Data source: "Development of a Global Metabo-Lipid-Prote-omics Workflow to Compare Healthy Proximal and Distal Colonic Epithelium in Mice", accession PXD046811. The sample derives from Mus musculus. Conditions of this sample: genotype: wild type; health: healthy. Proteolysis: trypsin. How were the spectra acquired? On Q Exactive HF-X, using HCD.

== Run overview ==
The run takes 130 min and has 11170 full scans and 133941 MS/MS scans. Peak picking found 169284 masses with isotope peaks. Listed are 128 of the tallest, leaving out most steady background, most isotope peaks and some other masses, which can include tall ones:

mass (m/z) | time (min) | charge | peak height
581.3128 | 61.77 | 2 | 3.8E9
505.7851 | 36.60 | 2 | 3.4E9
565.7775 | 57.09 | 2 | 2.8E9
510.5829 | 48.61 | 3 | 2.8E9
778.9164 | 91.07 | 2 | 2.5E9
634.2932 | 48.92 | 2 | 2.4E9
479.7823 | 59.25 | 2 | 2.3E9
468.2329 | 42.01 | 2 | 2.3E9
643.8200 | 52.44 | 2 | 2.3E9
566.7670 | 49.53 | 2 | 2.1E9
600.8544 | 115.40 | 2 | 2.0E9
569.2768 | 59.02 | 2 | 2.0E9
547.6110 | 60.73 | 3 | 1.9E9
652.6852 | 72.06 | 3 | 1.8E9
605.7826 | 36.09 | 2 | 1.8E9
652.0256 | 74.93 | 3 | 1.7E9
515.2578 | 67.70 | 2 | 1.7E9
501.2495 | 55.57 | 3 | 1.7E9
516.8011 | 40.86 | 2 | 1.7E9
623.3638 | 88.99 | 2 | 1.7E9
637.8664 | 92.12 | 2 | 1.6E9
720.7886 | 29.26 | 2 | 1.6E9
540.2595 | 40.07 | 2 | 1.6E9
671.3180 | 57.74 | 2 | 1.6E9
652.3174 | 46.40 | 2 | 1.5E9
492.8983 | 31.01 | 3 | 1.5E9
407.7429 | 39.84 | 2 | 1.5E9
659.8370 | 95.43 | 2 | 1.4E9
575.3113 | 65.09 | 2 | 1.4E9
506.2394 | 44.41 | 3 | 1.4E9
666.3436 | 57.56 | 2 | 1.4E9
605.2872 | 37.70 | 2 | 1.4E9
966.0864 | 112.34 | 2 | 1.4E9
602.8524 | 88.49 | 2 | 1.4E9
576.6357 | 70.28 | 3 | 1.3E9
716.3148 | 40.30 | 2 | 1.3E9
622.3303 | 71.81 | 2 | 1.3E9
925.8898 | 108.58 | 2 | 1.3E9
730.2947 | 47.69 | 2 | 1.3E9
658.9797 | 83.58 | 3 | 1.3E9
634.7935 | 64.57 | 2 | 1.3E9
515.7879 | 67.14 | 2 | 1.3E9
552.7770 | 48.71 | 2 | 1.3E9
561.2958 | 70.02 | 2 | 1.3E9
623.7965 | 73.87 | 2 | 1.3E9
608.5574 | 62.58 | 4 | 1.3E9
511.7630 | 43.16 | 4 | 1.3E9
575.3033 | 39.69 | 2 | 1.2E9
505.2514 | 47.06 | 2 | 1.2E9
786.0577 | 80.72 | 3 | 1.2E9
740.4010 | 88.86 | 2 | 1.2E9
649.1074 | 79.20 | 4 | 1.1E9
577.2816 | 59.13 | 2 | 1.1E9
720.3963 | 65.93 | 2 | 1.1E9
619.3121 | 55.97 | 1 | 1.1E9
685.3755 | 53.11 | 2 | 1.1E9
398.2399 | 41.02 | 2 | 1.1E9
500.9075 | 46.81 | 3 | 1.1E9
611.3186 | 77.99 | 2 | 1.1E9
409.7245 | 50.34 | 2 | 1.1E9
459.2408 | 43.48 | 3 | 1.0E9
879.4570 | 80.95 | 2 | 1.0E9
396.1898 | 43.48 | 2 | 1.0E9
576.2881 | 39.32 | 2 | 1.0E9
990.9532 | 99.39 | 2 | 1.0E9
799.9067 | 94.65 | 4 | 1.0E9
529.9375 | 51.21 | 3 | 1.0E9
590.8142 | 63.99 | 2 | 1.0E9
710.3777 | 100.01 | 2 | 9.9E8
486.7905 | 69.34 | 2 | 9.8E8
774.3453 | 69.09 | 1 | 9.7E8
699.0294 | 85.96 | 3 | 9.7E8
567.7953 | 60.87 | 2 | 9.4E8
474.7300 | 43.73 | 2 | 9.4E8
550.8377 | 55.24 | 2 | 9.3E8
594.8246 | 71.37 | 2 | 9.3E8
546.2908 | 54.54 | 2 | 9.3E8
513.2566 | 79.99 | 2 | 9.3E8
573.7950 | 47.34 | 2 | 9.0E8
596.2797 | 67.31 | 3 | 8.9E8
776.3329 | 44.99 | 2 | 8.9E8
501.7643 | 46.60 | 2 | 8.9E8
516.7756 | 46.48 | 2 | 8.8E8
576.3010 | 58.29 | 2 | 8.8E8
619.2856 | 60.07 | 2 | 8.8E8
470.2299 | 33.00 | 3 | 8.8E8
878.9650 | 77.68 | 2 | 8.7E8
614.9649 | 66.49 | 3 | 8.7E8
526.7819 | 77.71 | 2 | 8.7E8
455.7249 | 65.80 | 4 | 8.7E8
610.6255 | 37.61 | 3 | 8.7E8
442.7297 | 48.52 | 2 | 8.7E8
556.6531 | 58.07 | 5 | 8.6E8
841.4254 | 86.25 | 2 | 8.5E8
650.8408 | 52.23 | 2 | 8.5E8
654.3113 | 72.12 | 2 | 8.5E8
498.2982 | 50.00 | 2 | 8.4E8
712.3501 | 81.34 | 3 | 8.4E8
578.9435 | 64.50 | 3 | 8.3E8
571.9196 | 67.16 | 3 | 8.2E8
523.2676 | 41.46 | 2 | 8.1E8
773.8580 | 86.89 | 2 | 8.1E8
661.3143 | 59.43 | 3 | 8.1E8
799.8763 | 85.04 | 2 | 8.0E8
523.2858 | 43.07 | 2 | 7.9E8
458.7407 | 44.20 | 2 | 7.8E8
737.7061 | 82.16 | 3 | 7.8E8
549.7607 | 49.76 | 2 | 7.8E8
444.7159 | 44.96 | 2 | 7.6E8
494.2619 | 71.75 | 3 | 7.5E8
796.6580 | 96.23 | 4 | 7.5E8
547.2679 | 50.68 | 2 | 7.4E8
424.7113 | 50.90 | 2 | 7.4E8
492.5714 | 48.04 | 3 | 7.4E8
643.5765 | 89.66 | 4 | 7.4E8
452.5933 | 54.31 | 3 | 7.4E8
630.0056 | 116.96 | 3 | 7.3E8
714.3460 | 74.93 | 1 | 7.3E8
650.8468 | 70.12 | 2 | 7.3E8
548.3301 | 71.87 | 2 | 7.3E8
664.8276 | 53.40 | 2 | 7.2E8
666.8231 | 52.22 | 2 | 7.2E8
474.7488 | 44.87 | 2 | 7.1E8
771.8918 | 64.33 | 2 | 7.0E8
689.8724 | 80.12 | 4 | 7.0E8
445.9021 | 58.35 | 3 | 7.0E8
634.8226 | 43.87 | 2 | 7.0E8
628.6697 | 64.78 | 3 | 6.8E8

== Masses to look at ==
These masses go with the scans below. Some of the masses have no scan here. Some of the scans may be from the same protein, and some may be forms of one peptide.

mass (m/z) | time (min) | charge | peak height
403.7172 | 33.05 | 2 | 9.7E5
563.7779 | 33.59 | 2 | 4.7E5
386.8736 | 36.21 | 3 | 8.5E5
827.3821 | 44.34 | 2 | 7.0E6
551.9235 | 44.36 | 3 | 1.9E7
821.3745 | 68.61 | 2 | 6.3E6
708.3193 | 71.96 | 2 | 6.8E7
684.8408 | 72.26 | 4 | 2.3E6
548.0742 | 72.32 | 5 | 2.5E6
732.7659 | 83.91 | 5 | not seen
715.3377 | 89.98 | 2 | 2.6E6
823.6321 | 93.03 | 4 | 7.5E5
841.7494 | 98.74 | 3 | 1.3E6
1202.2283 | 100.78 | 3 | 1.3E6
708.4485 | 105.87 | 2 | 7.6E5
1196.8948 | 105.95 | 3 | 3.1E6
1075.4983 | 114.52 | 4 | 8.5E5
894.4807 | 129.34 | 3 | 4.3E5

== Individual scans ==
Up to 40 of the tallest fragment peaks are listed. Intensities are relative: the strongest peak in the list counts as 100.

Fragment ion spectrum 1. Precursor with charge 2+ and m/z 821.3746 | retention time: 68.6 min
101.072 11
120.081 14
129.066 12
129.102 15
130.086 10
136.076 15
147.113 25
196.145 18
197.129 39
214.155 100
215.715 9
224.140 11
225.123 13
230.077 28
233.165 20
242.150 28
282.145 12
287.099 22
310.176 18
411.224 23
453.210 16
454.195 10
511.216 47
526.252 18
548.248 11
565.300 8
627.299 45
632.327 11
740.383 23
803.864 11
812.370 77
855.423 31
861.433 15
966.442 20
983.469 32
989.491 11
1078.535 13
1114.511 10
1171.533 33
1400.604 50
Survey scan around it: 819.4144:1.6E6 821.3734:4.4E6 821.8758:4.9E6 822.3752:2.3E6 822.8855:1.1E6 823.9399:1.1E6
Peptide call: QIGGDGMQDITDTYK [99%]
Identified fragments: y(1) +K (147.113) | y(2) +Y (310.176) | y(3) +T (411.224) | y(4) +D (526.252) | y(5) +T (627.299) | y(6) +I (740.383) | y(8) +QD (983.469) | y(9) +M (1114.511) | y(10) +G (1171.533) | y(13) +GGD (1400.604) | b(2) +QI (242.150) | y(1)-H2O (129.102) | y(1)-NH3 (130.086) | y(8)-NH3 (966.442) | b(2)-H2O (224.140) | b(2)-NH3 (225.123) | b(3)-NH3 (282.145) | b(5)-H2O (453.210) | b(5)-NH3 (454.195) | b(6)-NH3 (511.216) | a(1) (101.072) | a(2) (214.155) | p-H2O 2+ (812.370) | int(GGD) (230.077) | int(GGDG) (287.099) | imm Y (136.076)

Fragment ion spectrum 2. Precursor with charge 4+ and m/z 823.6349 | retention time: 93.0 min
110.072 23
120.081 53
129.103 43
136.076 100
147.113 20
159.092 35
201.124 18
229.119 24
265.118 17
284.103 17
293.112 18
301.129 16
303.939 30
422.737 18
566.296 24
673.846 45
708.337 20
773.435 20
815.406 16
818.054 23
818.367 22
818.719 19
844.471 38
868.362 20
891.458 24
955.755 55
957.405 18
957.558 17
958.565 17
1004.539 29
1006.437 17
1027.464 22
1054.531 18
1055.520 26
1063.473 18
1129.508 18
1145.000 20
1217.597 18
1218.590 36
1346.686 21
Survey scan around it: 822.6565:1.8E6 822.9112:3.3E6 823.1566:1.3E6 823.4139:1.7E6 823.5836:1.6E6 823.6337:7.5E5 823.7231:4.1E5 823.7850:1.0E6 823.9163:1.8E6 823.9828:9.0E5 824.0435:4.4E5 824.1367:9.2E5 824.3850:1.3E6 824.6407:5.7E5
Peptide call: LDSLHPDLIYNVSWNHN[Deamidated]GSLFC[Carbamidomethyl]SAC[Carbamidomethyl]KDK [45%]; else LDSLHPDLIYNVSWN[Deamidated]HNGSLFC[Carbamidomethyl]SAC[Carbamidomethyl]KDK [10%]; else LDSLHPDLIYN[Deamidated]VSWNHNGSLFC[Carbamidomethyl]SAC[Carbamidomethyl]KDK [10%]; else none of these [35%]
Positional isomers that this scan does not fully resolve.
Identified fragments (best match): y(1) +K (147.113) | y(6) (708.337) | y(7) +C[Carbamidomethyl] (868.362) | b(2) +LD (229.119) | b(5) +SLH (566.296) | b(8) +PDL (891.458) | b(9) +I (1004.539) | y(1)-H2O (129.103) | a(2) (201.124) | imm H (110.072) | imm F (120.081) | imm Y (136.076) | imm W (159.092)

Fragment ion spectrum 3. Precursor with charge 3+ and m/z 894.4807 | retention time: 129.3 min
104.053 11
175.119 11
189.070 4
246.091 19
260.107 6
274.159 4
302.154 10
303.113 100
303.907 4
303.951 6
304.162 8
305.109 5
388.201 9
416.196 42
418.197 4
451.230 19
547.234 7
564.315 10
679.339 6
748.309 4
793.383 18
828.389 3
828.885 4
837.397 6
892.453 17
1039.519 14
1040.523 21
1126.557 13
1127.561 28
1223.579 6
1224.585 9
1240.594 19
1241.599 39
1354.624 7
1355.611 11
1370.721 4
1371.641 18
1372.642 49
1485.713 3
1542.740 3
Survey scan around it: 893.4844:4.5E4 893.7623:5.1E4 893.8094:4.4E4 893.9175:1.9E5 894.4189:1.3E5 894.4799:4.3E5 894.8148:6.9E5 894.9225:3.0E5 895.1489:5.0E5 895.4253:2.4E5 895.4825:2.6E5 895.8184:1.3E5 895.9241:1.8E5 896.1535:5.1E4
Peptide call: QMGWALADLLLVSGVATATTLAWHR [50%]; else none of these [50%]
Identified fragments: y(1) +R (175.119) | y(13) (1370.721) | b(2) +QM (260.107) | y(9)-NH3 (1039.519) | imm M (104.053)

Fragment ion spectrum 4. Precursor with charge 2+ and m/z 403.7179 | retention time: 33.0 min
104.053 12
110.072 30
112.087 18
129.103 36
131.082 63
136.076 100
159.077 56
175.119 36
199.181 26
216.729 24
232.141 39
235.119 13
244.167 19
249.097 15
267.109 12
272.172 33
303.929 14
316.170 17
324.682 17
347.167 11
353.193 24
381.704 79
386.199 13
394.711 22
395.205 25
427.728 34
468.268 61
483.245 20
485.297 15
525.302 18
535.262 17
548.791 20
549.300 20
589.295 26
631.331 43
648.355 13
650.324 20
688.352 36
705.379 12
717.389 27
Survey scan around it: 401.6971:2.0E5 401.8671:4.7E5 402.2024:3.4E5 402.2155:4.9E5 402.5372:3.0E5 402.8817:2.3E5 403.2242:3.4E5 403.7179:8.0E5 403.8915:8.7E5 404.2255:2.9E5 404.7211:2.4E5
Peptide call: TGYGRPR [98%]
Identified fragments: y(1) +R (175.119) | y(2) +P (272.172) | y(4) +GR (485.297) | y(5) +Y (648.355) | y(5) 2+ (324.682) | y(6) +G (705.379) | y(6) 2+ (353.193) | b(2) +TG (159.077) | b(5) +YGR (535.262) | y(4)-NH3 (468.268) | y(5)-NH3 (631.331) | y(5)-NH3 2+ (316.170) | y(6)-NH3 (688.352) | a(2) (131.082) | p-H2O 2+ (394.711) | p-NH3 2+ (395.205) | imm R-NH3 (112.087) | imm Y (136.076)

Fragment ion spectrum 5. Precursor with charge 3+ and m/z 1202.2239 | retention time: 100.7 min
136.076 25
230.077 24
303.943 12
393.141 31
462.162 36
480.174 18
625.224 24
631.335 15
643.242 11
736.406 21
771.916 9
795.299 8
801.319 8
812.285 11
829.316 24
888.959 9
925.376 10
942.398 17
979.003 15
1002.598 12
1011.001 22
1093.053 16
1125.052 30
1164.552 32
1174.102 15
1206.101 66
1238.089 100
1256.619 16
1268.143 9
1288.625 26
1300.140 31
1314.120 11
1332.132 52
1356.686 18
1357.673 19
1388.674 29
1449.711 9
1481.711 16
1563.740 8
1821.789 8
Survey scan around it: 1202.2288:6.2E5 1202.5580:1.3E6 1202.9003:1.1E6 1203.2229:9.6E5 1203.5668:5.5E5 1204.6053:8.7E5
Peptide call: NDYSYWLSTPEPMPM[Oxidation]SM[Oxidation]APISGDNIRPFISR [95%]
Identified fragments: y(8) (1002.598) | y(11) 2+ +SGD (631.335) | y(13) 2+ +PI (736.406) | y(14) 2+ +A (771.916) | y(16) 2+ +SM[Oxidation] (888.959) | y(18) 2+ +PM[Oxidation] (1011.001) | y(20) 2+ +PM (1125.052) | y(22) 2+ +PE (1238.089) | y(23) 2+ +T (1288.625) | y(24) 2+ +S (1332.132) | y(25) 2+ +L (1388.674) | y(26) 2+ +W (1481.711) | b(2) +ND (230.077) | b(3) +Y (393.141) | b(4) +S (480.174) | b(5) +Y (643.242) | b(6) +W (829.316) | b(7) +L (942.398) | y(18)-CH4SO 2+ (979.003) | y(20)-CH4SO 2+ (1093.053) | y(22)-CH4SO 2+ (1206.101) | y(23)-CH4SO 2+ (1256.619) | y(24)-CH4SO 2+ (1300.140) | y(25)-CH4SO 2+ (1356.686) | y(26)-CH4SO 2+ (1449.711) | b(4)-H2O (462.162) | b(5)-H2O (625.224) | b(6)-NH3 (812.285) | b(7)-NH3 (925.376) | a(6) (801.319) | imm Y (136.076)

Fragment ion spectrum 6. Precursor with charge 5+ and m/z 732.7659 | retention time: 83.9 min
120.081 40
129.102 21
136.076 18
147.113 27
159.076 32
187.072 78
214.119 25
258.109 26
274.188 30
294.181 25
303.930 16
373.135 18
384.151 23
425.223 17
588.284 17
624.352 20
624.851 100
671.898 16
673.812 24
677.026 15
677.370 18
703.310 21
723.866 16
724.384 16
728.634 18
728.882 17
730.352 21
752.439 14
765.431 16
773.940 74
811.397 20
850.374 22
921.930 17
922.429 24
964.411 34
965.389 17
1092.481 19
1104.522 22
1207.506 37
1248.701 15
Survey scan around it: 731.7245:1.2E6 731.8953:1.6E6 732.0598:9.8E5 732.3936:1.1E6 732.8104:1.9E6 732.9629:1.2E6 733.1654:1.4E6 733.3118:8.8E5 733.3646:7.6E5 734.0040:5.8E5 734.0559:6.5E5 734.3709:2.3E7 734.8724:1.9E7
Peptide call: unassigned

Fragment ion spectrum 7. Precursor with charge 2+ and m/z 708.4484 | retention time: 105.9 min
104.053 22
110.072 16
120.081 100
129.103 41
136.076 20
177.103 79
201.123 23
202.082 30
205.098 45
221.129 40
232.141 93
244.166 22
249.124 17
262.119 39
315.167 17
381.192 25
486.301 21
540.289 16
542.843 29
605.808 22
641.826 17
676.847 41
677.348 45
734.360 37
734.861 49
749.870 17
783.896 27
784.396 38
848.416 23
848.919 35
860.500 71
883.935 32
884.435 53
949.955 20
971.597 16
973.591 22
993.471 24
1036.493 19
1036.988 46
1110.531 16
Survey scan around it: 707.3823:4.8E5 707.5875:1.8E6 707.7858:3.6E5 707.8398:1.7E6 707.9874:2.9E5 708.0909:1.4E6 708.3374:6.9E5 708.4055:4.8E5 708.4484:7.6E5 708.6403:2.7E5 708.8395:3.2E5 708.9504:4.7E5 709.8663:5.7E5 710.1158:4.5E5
Peptide call: IPLKPPPVELLTV [60%]; else none of these [40%]
Identified fragments: b(9) (971.597) | b(9) 2+ (486.301) | b(10) 2+ +L (542.843) | y(2)-H2O (201.123)

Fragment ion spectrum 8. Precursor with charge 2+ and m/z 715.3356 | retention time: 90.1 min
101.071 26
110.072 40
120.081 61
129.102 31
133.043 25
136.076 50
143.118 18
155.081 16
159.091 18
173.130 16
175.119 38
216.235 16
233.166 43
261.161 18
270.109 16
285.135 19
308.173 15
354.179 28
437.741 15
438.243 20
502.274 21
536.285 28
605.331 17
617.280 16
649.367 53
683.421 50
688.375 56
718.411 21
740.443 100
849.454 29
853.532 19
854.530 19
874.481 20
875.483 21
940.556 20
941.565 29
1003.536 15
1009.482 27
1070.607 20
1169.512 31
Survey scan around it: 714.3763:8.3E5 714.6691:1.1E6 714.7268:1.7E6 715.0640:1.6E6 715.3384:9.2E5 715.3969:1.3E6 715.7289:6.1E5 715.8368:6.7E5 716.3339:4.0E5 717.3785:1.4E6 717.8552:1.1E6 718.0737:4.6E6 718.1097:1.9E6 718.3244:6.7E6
Peptide call: FLC[Carbamidomethyl]C[Carbamidomethyl]MLETVTR [99%]
Identified fragments: y(1) +R (175.119) | y(5) (605.331) | y(6) +L (718.411) | y(7) +M (849.454) | y(8) +C[Carbamidomethyl] (1009.482) | y(9) +C[Carbamidomethyl] (1169.512) | b(2) +FL (261.161) | a(2) (233.166) | imm F (120.081) | imm C(cam) (133.043)
Probably co-isolated: GIHVEIPGAQAESLGPLQVAR, charge 3, m/z 714.73; its peaks: b(3) (308.173) | b(5) (536.285) | b(6) (649.367) | y(6) (683.421) | y(7) (740.443) | y(8) (853.532) | b(9) (874.481) | y(9) (940.556)

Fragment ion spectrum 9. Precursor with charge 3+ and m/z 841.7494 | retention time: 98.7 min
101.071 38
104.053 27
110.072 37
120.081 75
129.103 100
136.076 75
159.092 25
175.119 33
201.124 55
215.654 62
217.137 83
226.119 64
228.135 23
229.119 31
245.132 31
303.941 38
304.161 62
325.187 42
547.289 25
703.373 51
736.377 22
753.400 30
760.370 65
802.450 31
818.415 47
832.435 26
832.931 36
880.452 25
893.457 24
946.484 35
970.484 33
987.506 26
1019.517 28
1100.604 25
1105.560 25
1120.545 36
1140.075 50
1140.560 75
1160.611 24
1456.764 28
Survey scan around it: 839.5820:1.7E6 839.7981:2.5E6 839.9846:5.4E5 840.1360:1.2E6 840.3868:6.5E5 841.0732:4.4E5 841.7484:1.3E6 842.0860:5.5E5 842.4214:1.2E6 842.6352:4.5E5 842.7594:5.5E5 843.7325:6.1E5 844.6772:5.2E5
Peptide call: MLPELFQC[Carbamidomethyl]HGSADNLVLHAWGK [60%]; else none of these [40%]
Identified fragments: y(17) 2+ (970.484) | y(20) 2+ +PEL (1140.075) | y(20) 3+ (760.370) | b(2) +ML (245.132) | y(1)-H2O (129.103) | a(2) (217.137) | imm Q (101.071) | imm M (104.053) | imm H (110.072) | imm F (120.081) | imm W (159.092)

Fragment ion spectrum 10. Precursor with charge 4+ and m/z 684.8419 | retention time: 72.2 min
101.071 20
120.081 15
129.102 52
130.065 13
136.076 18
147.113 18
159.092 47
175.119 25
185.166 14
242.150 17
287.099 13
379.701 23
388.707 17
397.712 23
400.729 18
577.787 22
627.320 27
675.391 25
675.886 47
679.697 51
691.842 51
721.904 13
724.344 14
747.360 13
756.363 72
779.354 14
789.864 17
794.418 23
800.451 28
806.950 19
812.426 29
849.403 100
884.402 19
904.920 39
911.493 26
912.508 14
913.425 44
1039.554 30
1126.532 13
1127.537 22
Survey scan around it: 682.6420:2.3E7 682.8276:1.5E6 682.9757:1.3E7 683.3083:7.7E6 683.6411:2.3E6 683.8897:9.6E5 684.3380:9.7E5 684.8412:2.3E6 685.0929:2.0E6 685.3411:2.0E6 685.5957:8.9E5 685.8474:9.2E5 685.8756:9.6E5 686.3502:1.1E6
Peptide call: EIRPNTTVQWEEVC[Carbamidomethyl]RPWVSGHR [90%]
Identified fragments: y(1) +R (175.119) | y(9) 2+ (577.787) | y(10) 2+ +V (627.320) | y(11) 2+ +E (691.842) | y(12) 2+ +E (756.363) | y(13) 2+ +W (849.403) | y(14) 2+ +Q (913.425) | b(7) (812.426) | b(8) +V (911.493) | b(9) +Q (1039.554) | y(12)-H2O 2+ (747.360) | y(14)-NH3 2+ (904.920) | b(7)-H2O (794.418) | b(7)-H2O 2+ (397.712) | imm Q (101.071) | imm W (159.092)

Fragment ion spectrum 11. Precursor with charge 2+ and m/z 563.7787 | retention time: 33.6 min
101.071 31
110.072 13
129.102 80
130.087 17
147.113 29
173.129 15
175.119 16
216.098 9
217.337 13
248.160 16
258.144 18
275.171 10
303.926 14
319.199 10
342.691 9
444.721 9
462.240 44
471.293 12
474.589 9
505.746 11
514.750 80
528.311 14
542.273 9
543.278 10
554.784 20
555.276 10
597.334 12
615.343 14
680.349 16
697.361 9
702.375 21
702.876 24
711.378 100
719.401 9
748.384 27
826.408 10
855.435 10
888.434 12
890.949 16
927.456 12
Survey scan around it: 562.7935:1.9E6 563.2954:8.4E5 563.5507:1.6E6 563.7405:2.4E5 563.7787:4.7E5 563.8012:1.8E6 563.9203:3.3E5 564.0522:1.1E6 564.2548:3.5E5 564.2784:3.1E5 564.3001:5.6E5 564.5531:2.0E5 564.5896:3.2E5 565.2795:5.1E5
Peptide call: [Carbamyl]-GVTEAHVDQK [85%]; else none of these [15%]
Identified fragments: y(1) +K (147.113) | y(2) +Q (275.171) | y(6) (697.361) | y(7) +E (826.408) | y(8) +T (927.456) | y(1)-H2O (129.102) | y(1)-NH3 (130.087) | y(2)-NH3 (258.144) | imm Q (101.071) | imm H (110.072)

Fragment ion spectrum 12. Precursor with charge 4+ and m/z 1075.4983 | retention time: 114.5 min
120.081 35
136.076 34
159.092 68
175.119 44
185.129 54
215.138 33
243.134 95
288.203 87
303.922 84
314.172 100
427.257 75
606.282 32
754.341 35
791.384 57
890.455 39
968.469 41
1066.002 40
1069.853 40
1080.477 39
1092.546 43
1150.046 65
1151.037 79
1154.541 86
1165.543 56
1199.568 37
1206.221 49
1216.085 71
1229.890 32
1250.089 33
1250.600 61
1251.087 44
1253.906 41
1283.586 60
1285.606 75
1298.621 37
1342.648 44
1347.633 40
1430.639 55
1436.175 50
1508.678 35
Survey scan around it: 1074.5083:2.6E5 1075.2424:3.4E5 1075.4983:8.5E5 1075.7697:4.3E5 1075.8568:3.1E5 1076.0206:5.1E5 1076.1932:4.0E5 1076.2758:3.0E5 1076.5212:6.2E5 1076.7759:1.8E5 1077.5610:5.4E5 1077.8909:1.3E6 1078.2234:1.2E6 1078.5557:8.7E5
Peptide call: GTC[Carbamidomethyl]NYYANSYSFWLATVDMSDM[Oxidation]FNKPQSETLKAGDLR isolated at M+2 [25%]; else GTC[Carbamidomethyl]NYYANSYSFWLATVDM[Oxidation]SDMFNKPQSETLKAGDLR isolated at M+2 [20%]; else GTC[Carbamidomethyl]NYYANSYSFWLATVDMSDMFNKP[Oxidation]QSETLKAGDLR isolated at M+2 [10%]; else none of these [45%]
Positional isomers that this scan does not fully resolve.
Identified fragments (best match): y(1) +R (175.119) | y(2) +L (288.203) | y(19) 2+ (1092.546) | y(20) 2+ +D (1150.046) | y(21) 2+ +V (1199.568) | y(22) 2+ +T (1250.089) | y(23) 2+ +A (1285.606) | imm F (120.081) | imm Y (136.076) | imm W (159.092) | y(22) 2+ isotope (1250.600)

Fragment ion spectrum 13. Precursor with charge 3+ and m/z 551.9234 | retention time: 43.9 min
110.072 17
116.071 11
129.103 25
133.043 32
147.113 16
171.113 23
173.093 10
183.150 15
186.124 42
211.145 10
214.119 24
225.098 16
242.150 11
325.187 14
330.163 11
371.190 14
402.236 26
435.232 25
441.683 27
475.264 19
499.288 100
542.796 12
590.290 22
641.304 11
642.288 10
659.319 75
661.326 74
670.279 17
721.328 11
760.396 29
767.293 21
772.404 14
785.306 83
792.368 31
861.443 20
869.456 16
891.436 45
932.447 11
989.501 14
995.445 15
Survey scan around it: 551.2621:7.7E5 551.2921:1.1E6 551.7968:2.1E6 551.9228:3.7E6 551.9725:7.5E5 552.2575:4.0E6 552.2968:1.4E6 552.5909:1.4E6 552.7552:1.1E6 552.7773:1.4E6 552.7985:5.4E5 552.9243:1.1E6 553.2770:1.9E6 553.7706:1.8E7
Peptide call: HSQTTDDPLC[Carbamidomethyl]PPGTK [99%]
Identified fragments: y(1) +K (147.113) | y(4) +PGT (402.236) | y(5) +P (499.288) | y(6) +C[Carbamidomethyl] (659.319) | y(6) 2+ (330.163) | y(7) +L (772.404) | y(8) +P (869.456) | y(8) 2+ (435.232) | b(2) +HS (225.098) | b(6) (670.279) | b(7) +D (785.306) | b(8) 2+ +P (441.683) | b(9) +L (995.445) | y(1)-H2O (129.103) | y(2)-NH3 2+ (116.071) | y(6)-H2O (641.304) | y(6)-NH3 (642.288) | b(7)-H2O (767.293) | int(PL-CO) (183.150) | int(PL) (211.145) | imm H (110.072) | imm C(cam) (133.043)

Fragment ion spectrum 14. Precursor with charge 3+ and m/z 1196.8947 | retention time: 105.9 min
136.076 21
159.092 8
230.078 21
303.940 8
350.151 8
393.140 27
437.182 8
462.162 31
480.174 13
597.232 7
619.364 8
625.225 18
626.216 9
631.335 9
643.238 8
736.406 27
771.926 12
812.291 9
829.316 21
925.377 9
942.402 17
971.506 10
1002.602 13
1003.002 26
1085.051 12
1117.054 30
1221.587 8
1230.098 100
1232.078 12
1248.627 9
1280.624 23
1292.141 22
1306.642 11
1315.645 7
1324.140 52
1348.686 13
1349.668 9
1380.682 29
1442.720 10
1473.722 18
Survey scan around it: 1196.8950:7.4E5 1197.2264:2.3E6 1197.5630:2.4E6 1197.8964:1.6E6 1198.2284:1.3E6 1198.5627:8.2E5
Relative to scan 5, the neutral mass is about 15.99 Da lighter. Recurring here: scan 5's b(3), b(4), b(5), b(6), b(7), y(11) 2+, y(13) 2+ and y(14) 2+. Shifted by that mass, divided by the ion's charge: that scan's y(18) 2+ to 1003.002, y(20) 2+ to 1117.054, y(22) 2+ to 1230.098, y(23) 2+ to 1280.624, y(24) 2+ to 1324.140.
Peptide call: NDYSYWLSTPEPMPM[Oxidation]SMAPISGDNIRPFISR [55%]; else NDYSYWLSTPEPMPMSM[Oxidation]APISGDNIRPFISR [40%]
Positional isomers that this scan does not fully resolve.
Identified fragments (best match): y(11) 2+ (631.335) | y(13) 2+ +PI (736.406) | y(14) 2+ +A (771.926) | y(18) 2+ (1003.002) | y(20) 2+ +PM (1117.054) | y(22) 2+ +PE (1230.098) | y(23) 2+ +T (1280.624) | y(24) 2+ +S (1324.140) | y(25) 2+ +L (1380.682) | y(26) 2+ +W (1473.722) | b(2) +ND (230.078) | b(3) +Y (393.140) | b(4) +S (480.174) | b(5) +Y (643.238) | b(6) +W (829.316) | b(7) +L (942.402) | y(20)-CH4SO 2+ (1085.051) | y(22)-NH3 2+ (1221.587) | y(23)-CH4SO 2+ (1248.627) | y(24)-CH4SO 2+ (1292.141) | y(25)-CH4SO 2+ (1348.686) | b(4)-H2O (462.162) | b(5)-H2O (625.225) | b(5)-NH3 (626.216) | b(6)-NH3 (812.291) | b(7)-NH3 (925.377) | int(YW) (350.151) | int(SYW) (437.182) | imm Y (136.076) | imm W (159.092)

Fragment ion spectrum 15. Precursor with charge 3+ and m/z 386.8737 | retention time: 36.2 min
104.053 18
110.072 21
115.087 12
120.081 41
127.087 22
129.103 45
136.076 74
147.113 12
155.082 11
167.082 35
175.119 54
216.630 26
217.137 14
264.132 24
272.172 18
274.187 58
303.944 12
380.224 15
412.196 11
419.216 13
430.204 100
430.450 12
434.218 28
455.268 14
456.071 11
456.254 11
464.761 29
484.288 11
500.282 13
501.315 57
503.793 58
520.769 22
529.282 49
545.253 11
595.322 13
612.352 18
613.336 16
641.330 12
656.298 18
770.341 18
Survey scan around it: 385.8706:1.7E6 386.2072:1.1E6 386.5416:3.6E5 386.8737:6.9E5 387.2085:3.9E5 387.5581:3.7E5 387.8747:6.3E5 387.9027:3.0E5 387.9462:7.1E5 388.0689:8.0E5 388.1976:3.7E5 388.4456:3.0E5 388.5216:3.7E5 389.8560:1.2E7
Peptide call: TERLPQC[Carbamidomethyl]VR [99%]
Identified fragments: y(1) +R (175.119) | y(2) +V (274.187) | y(3) +C[Carbamidomethyl] (434.218) | y(7) 2+ (464.761) | y(8) 2+ +E (529.282) | b(4) (500.282) | y(4)-NH3 (545.253) | y(8)-NH3 2+ (520.769)

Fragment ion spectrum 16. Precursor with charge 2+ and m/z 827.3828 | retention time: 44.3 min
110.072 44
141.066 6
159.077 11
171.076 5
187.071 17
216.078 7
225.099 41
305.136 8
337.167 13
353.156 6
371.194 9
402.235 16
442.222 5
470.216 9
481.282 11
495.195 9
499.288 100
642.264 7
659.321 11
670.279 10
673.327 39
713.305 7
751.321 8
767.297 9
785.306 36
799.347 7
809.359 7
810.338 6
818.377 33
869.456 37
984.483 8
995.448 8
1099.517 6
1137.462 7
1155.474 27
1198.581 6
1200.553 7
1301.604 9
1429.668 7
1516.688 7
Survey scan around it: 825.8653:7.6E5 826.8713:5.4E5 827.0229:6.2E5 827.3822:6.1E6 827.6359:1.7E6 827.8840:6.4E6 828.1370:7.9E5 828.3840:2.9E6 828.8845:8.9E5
The same neutral mass as scan 13, at another charge and at about the same time. Shared peaks include that scan's b(2), b(6), b(7), b(9), y(4), y(5), y(6) and y(8).
Peptide call: HSQTTDDPLC[Carbamidomethyl]PPGTK [99%]
Identified fragments: y(4) (402.235) | y(5) +P (499.288) | y(6) +C[Carbamidomethyl] (659.321) | y(8) +PL (869.456) | y(9) +D (984.483) | y(10) +D (1099.517) | y(11) +T (1200.553) | y(12) +T (1301.604) | y(13) +Q (1429.668) | y(14) +S (1516.688) | b(2) +HS (225.099) | b(3) +Q (353.156) | b(6) +TTD (670.279) | b(7) +D (785.306) | b(9) +PL (995.448) | b(10) +C[Carbamidomethyl] (1155.474) | y(5)-H2O (481.282) | b(7)-H2O (767.297) | b(10)-H2O (1137.462) | p-H2O 2+ (818.377) | int(GT-H2O) (141.066) | int(GT) (159.077) | imm H (110.072)

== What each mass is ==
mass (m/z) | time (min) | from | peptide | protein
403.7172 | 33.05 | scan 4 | TGYGRPR | Tagln
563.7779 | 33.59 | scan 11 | [Carbamyl]-GVTEAHVDQK | Gatd3
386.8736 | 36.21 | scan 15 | TERLPQC[Carbamidomethyl]VR | Ncstn
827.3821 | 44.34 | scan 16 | HSQTTDDPLC[Carbamidomethyl]PPGTK | Col4a1
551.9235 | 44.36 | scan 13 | HSQTTDDPLC[Carbamidomethyl]PPGTK | Col4a1
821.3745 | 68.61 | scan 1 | QIGGDGMQDITDTYK | F13a1
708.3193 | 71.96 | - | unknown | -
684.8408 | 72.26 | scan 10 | EIRPNTTVQWEEVC[Carbamidomethyl]RPWVSGHR | F13a1
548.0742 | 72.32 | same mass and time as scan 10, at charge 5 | EIRPNTTVQWEEVC[Carbamidomethyl]RPWVSGHR | F13a1
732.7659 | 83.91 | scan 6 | unknown | -
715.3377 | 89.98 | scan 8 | FLC[Carbamidomethyl]C[Carbamidomethyl]MLETVTR | Thoc2
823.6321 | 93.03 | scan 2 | LDSLHPDLIYNVSWNHN[Deamidated]GSLFC[Carbamidomethyl]SAC[Carbamidomethyl]KDK (only a guess) | Coro1b, if the peptide is right
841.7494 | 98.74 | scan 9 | MLPELFQC[Carbamidomethyl]HGSADNLVLHAWGK (uncertain) | Lyplal1, if the peptide is right
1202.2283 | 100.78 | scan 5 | NDYSYWLSTPEPMPM[Oxidation]SM[Oxidation]APISGDNIRPFISR | Col4a1
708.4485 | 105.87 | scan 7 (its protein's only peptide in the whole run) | IPLKPPPVELLTV (uncertain) | Nup42, if the peptide is right (rests on one peptide)
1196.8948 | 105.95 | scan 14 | NDYSYWLSTPEPMPM[Oxidation]SMAPISGDNIRPFISR (site uncertain) | Col4a1
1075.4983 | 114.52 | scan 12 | GTC[Carbamidomethyl]NYYANSYSFWLATVDMSDM[Oxidation]FNKPQSETLKAGDLR isolated at M+2 (only a guess) | a variant or close relative of Col4a1, if the peptide is right
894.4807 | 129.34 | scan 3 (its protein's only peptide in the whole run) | QMGWALADLLLVSGVATATTLAWHR (only a guess) | Tspo, if the peptide is right (rests on one peptide)

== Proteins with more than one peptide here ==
- Scans 1 and 10: 2 peptides of Coagulation factor XIII A chain (F13a1, Q8BH61). These scans cover residues 469-483 and 683-704 of its 732 residues.
- Scans 5, 13, 14 and 16: 2 peptides of Collagen alpha-1(IV) chain (Col4a1, P02463). These scans cover residues 1451-1465 and 1517-1547 of its 1669 residues. Scan 12 may belong here too.